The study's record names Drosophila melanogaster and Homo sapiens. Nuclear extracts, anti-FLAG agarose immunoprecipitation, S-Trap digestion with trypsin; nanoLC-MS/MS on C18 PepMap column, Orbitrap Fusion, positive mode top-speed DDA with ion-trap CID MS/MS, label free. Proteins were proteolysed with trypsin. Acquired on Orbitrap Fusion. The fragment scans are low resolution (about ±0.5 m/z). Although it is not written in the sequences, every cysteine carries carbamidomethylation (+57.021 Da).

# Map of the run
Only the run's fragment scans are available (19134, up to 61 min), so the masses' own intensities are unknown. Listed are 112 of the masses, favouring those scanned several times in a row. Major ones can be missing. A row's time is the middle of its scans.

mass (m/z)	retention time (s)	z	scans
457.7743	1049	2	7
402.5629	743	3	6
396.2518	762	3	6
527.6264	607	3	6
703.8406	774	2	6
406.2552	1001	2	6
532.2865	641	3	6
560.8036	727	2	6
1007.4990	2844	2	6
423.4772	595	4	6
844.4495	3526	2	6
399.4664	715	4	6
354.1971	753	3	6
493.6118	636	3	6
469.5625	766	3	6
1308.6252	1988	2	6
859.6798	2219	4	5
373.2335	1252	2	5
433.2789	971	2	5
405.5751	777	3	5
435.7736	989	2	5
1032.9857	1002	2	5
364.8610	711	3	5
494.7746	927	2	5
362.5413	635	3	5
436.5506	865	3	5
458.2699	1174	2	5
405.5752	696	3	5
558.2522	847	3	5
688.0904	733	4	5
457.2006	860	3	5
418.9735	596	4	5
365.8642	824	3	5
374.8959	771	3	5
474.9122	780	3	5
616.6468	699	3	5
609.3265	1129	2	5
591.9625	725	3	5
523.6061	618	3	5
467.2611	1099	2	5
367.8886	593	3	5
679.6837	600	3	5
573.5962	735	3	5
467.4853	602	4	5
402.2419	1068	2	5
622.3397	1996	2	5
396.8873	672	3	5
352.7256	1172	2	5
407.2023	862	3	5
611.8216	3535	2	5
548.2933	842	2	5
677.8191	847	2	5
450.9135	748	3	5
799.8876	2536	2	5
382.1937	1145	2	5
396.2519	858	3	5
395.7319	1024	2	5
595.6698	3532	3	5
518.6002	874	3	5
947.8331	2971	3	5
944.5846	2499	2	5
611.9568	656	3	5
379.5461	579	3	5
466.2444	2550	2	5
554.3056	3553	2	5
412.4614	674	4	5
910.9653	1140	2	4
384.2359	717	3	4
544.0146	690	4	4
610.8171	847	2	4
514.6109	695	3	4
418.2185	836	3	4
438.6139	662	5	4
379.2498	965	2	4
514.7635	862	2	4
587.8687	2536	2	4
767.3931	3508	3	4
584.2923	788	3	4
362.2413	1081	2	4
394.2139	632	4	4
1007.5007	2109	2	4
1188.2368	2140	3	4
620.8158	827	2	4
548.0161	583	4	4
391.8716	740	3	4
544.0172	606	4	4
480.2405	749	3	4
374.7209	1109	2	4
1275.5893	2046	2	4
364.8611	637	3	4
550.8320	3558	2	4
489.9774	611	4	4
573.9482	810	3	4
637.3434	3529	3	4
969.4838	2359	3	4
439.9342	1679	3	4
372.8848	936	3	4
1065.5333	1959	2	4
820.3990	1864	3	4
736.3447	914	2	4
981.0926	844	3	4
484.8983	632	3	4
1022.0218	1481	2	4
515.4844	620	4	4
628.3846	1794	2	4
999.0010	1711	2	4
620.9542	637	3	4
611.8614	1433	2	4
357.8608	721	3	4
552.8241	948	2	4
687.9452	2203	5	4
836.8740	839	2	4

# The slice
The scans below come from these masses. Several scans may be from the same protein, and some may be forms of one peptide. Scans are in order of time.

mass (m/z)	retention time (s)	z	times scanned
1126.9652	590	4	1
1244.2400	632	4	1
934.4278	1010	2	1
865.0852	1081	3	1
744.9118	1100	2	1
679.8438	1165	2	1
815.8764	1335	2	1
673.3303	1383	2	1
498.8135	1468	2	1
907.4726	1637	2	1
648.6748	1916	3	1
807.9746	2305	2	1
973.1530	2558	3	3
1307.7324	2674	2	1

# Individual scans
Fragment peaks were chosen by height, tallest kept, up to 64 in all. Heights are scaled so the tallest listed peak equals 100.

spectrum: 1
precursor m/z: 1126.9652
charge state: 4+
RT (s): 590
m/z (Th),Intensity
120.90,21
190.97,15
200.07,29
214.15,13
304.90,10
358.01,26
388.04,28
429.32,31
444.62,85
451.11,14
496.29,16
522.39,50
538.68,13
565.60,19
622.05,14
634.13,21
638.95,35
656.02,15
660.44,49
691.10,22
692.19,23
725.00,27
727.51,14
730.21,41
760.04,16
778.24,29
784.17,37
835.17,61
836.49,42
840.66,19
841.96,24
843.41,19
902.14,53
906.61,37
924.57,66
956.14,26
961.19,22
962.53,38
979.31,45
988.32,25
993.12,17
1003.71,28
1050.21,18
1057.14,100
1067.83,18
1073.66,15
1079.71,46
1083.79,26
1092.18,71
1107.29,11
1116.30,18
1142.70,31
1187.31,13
Ions assigned: none made
Potential peptides: no reliable match

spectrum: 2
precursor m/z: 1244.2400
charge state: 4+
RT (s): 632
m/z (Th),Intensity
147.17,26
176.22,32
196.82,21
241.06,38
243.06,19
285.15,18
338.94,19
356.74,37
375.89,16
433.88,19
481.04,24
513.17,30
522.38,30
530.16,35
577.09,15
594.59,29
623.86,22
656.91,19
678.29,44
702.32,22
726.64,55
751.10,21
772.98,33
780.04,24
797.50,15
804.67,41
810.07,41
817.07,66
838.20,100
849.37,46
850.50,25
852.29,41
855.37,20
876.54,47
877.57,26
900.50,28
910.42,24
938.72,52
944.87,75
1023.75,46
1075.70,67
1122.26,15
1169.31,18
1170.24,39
Ions assigned: none made
Potential peptides: unassigned

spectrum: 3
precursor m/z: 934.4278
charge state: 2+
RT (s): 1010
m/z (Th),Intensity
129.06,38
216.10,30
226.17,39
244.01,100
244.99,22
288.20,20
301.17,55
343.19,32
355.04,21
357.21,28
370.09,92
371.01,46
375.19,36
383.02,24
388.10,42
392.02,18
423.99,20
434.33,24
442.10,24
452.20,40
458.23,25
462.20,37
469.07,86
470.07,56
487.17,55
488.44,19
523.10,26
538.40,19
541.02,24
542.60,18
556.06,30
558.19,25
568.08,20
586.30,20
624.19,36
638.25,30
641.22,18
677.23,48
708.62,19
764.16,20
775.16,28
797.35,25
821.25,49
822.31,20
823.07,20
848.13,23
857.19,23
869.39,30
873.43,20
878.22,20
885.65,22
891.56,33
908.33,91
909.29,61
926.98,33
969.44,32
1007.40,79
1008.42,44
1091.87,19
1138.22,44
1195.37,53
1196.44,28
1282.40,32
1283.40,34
Ions assigned: y_4 375.19; y_5 462.20; y_7 677.23; y_8 764.16; y_9 821.25; y_10 908.33; y_11 1007.40; y_13 1195.37; y_14 1282.40; b_2 244.01; b_3 301.17; b_4 388.10; b_5 487.17; b_6 586.30; y_1-H2O 129.06; y_4-H2O 357.21; b_4-H2O 370.09; b_5-H2O 469.07; b_6-H2O 568.08; a_2 216.10; a_6 or y_6-H2O 558.19; y_9 iso1 822.31; y_10 iso1 909.29; y_11 iso1 1008.42; y_13 iso1 1196.44
Potential peptides: {"NEGSVVSGMVSGSTNSGGNK": "almost certain"}

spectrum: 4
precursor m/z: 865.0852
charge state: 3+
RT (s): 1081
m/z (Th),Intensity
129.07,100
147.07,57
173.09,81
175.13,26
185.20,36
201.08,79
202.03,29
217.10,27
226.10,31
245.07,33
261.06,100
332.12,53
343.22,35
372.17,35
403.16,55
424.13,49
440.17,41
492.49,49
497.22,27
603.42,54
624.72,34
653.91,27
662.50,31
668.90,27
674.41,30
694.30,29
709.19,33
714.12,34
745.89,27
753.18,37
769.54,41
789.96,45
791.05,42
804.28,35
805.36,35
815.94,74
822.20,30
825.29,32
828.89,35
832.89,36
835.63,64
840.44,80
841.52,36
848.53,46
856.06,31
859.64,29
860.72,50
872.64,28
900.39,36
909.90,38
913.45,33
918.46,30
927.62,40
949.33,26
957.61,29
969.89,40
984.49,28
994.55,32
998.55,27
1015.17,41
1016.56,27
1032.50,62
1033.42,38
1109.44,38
Ions assigned: none made
Potential peptides: no confident match

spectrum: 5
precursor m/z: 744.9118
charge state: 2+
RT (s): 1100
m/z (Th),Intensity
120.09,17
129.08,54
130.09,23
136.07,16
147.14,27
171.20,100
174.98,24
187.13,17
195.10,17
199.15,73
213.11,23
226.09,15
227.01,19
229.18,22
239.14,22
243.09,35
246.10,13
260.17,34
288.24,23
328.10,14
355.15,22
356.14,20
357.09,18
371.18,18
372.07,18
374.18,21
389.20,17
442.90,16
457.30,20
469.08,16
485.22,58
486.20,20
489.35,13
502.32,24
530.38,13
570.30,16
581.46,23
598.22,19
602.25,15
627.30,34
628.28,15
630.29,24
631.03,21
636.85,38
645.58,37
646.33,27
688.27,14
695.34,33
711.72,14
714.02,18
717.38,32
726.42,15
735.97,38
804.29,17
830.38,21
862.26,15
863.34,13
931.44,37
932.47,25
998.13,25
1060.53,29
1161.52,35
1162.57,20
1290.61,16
Ions assigned: y_1 147.14; y_2 246.10; y_3 374.18; y_4 489.35; y_5 602.25; y_6 717.38; y_7 830.38; y_8 931.44; y_9 1060.53; y_10 1161.52; y_10^2 581.46; y_11 1290.61; y_12^2 695.34; b_2 199.15; b_3 328.10; y_1-H2O 129.08; y_2-NH3 229.18; a_2 171.20; a_5 530.38; precursor-H2O^2 735.97; y_8 iso1 932.47; y_10 iso1 1162.57
Potential peptides: {"VVETETIDLDKVK": "almost certain"}

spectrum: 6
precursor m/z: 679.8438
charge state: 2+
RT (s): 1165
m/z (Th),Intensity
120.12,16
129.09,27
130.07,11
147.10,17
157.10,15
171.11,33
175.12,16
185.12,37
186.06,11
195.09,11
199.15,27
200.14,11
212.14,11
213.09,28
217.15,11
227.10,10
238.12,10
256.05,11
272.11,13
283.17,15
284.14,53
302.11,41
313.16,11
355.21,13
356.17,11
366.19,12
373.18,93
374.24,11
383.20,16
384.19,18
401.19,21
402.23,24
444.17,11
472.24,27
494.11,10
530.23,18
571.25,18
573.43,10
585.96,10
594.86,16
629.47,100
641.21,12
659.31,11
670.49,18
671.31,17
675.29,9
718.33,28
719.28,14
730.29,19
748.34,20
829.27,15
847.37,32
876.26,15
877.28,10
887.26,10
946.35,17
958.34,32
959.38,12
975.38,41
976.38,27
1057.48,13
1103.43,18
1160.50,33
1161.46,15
Ions assigned: y_1 147.10; y_3 373.18; y_4 444.17; y_6 659.31; y_7 730.29; y_8 829.27; y_9 958.34; y_10 1057.48; b_3 302.11; b_4 401.19; b_5 530.23; b_6 629.47; y_1-H2O 129.09; y_3-H2O 355.21; b_2-H2O 213.09; b_3-H2O 284.14; b_4-H2O 383.20; y_3 iso1 374.24; y_9 iso1 959.38
Potential peptides: {"(ac)-STAVEVANTAPEK": "almost certain"}

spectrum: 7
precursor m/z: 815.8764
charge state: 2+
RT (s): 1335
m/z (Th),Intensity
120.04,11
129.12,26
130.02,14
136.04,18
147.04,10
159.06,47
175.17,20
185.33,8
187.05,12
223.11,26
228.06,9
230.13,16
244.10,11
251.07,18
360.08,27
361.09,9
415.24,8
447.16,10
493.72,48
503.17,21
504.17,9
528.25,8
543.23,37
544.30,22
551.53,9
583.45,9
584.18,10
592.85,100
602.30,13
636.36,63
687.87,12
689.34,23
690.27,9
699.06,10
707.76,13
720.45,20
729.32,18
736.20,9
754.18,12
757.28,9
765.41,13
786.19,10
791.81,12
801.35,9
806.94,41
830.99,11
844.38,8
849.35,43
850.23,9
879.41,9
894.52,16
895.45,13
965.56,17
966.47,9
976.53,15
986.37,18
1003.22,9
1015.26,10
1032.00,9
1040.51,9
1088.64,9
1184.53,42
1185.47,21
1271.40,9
Ions assigned: y_1 175.17; y_4 503.17; y_5 602.30; y_6 689.34; y_7 849.35; y_8 986.37; y_8^2 493.72; y_10 1184.53; y_10^2 592.85; y_11^2 636.36; y_12^2 729.32; b_2 360.08; b_3 447.16; precursor-H2O^2 806.94; Imm-W 159.06; b_2 iso1 361.09; y_4 iso1 504.17; y_6 iso1 690.27; y_7 iso1 850.23; y_10 iso1 1185.47
Potential peptides: {"(ac)-MWSPTHCSVTVQR": "almost certain"}

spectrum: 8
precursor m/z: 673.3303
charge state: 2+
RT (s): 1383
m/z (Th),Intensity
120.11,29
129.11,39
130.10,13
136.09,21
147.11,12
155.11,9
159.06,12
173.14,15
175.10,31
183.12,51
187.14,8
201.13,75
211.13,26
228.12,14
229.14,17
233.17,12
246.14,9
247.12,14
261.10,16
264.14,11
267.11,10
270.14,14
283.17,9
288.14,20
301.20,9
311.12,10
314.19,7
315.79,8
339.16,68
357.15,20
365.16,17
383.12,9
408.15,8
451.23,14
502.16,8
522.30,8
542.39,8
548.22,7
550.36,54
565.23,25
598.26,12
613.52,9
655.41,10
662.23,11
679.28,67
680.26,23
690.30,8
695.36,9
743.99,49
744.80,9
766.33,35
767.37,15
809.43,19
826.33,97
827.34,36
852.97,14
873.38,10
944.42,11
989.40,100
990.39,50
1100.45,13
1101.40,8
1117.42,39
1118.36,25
Ions assigned: y_1 175.10; y_2 288.14; y_3 451.23; y_4 565.23; y_5 679.28; y_6 826.33; y_7 989.40; y_8 1117.42; b_2 229.14; b_3 357.15; y_2-H2O 270.14; y_4-NH3 548.22; y_5-NH3 662.23; y_8-NH3 1100.45; b_2-H2O 211.13; b_3-H2O 339.16; b_4-H2O 502.16; a_2 201.13; Imm-F 120.11; Imm-Y 136.09; y_5 iso1 680.26; y_6 iso1 827.34; y_7 iso1 990.39; y_8-NH3 iso1 1101.40; y_8 iso1 1118.36
Potential peptides: {"EVQYFNNYLR": "almost certain"}

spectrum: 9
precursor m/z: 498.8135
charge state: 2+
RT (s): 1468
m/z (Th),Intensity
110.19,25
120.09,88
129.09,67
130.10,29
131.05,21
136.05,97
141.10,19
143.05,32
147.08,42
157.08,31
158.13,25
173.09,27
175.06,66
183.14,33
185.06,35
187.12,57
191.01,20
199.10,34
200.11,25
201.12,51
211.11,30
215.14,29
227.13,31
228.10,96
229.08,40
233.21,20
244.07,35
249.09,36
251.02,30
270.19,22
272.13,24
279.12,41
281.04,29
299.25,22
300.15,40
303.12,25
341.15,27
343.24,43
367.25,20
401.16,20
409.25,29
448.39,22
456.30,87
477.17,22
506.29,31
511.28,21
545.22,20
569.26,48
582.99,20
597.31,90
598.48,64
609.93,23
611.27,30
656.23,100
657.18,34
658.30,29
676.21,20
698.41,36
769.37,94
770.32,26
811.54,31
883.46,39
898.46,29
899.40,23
Ions assigned: y_1 175.06; y_2 272.13; y_3 343.24; y_4 456.30; y_5 569.26; y_6 656.23; y_7 769.37; y_8 883.46; b_2 228.10; b_3 341.15; y_1-H2O 157.08; b_2-NH3 211.11; y_6 iso1 657.18; y_7 iso1 770.32
Potential peptides: {"INLSIIAPR": "almost certain"}

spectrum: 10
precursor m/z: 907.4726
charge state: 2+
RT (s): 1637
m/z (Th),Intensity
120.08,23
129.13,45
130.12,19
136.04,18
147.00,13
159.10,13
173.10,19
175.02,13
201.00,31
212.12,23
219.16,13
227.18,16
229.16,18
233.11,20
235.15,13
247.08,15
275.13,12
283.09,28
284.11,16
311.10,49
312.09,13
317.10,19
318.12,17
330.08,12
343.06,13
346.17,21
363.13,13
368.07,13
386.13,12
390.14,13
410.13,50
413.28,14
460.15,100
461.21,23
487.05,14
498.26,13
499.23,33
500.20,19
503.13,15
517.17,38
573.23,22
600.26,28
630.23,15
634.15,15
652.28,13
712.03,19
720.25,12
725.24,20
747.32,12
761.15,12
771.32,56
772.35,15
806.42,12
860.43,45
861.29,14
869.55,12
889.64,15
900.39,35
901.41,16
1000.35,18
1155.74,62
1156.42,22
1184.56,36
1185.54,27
Ions assigned: y_1 147.00; y_3 363.13; y_4 460.15; y_5 573.23; y_7 771.32; y_8 900.39; y_11 1184.56; b_2 201.00; b_5 517.17; b_6 630.23; b_5-H2O 499.23; a_2 173.10; y_4 iso1 461.21; y_7 iso1 772.35; y_8 iso1 901.41; y_11 iso1 1185.54
Potential peptides: {"SLMNAIGQVEPTLPSEK": "almost certain"}

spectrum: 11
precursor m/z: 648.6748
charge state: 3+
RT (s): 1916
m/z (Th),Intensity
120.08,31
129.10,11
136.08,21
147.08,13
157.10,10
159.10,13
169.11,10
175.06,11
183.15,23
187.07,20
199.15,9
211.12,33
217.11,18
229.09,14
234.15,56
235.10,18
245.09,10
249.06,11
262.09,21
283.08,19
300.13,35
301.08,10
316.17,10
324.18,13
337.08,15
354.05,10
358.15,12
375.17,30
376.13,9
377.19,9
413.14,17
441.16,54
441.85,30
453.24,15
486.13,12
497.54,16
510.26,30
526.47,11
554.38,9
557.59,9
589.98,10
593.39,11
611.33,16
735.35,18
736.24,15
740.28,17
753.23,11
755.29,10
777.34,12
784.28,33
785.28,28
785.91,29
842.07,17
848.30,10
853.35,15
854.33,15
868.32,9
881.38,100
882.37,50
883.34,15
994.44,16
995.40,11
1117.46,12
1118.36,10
Ions assigned: y_1 147.08; y_3 413.14; y_4 510.26; y_5 611.33; y_6 740.28; y_7 853.35; y_9 1117.46; y_13^2 785.91; y_14^2 842.07; b_2 262.09; b_3 375.17; y_1-H2O 129.10; b_2-NH3 245.09; b_3-NH3 358.15; a_2 234.15; Imm-F 120.08; Imm-Y 136.08; b_3 iso1 376.13; y_9 iso1 1118.36
Potential peptides: {"NFLPLLETYLETPHEK": "almost certain"}

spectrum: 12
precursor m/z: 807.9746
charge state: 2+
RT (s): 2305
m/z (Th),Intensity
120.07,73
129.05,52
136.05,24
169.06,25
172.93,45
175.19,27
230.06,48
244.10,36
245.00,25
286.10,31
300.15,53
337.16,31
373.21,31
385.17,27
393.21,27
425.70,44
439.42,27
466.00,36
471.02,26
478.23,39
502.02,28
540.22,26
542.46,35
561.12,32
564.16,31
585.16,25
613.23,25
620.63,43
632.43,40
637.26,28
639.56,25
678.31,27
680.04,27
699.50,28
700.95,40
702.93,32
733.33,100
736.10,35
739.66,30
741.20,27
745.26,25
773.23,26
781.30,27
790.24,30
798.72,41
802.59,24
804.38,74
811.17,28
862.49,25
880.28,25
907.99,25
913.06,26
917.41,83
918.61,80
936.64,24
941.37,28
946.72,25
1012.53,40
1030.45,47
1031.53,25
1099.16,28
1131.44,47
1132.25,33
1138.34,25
Ions assigned: y_1 175.19; y_7 733.33; y_8 804.38; y_9 917.41; y_10 1030.45; y_11 1131.44; b_3 300.15; b_6 585.16; a_4 385.17; precursor-H2O^2 798.72; y_10 iso1 1031.53; y_11 iso1 1132.25
Potential peptides: {"LDALATLLASTALSVR": "highly likely"}

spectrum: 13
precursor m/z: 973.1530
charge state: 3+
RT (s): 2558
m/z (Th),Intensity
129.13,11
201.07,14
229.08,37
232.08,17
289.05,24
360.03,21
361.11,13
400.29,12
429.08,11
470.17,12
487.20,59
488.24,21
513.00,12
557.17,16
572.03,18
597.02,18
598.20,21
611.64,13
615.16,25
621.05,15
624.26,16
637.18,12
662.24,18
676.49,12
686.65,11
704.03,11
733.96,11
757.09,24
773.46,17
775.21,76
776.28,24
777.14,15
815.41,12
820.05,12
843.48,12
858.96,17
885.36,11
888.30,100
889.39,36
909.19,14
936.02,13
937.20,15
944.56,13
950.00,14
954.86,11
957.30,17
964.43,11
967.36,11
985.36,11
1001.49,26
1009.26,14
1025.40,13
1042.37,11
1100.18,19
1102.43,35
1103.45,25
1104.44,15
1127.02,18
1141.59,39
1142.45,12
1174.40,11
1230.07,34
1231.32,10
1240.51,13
Ions assigned: none made
Potential peptides: unidentified

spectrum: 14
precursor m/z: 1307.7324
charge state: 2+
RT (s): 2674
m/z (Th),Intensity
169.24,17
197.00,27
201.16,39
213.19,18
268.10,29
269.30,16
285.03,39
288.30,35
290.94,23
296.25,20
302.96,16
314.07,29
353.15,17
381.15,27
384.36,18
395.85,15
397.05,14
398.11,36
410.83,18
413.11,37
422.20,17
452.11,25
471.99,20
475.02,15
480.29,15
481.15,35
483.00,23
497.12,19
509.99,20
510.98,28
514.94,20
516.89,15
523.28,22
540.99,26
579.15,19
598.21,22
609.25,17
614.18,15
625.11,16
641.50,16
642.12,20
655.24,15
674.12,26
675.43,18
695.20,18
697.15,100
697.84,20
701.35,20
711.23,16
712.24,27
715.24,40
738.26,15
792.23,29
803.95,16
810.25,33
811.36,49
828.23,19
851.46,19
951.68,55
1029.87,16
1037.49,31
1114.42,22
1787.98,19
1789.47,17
Ions assigned: y_9 1037.49; b_2 201.16; b_3 314.07; b_4 413.11; b_6 614.18; b_7 715.24; b_8 828.23; b_7-H2O 697.15; b_8-H2O 810.25; b_8-NH3 811.36
Potential peptides: {"AEIVSNTIPVVLLIDTFDVVTLDK": "highly likely"}

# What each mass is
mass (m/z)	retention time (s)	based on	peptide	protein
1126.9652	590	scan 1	not assigned	-
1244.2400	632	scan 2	not assigned	-
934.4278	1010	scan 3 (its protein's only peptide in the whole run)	NEGSVVSGMVSGSTNSGGNK	Eaf6 (rests on one peptide)
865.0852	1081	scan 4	not assigned	-
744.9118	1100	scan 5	VVETETIDLDKVK	Ars2
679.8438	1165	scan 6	(ac)-STAVEVANTAPEK	Hpr1
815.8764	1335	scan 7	(ac)-MWSPTHCSVTVQR	Rip11
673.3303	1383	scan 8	EVQYFNNYLR	Ars2
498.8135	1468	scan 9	INLSIIAPR	MED25
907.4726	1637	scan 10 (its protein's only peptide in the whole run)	SLMNAIGQVEPTLPSEK	GM13434p (Q8T9I3) (rests on one peptide)
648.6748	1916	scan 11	NFLPLLETYLETPHEK	Hpr1
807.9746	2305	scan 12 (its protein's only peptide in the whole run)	LDALATLLASTALSVR	Uncharacterized protein, isoform E (B7Z0B2) (rests on one peptide)
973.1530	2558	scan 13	not assigned	-
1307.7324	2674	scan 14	AEIVSNTIPVVLLIDTFDVVTLDK	Hpr1

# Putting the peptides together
- Scans 5 and 8: 2 peptides of Serrate RNA effector molecule homolog (Ars2, Q9V9K7). These scans cover residues 492-504 and 845-854 of its 943 residues.
- Scans 6, 11 and 14: 3 peptides of Hpr1 (Hpr1, Q9VNI8). These scans cover residues 2-14, 92-115 and 474-489 of its 701 residues.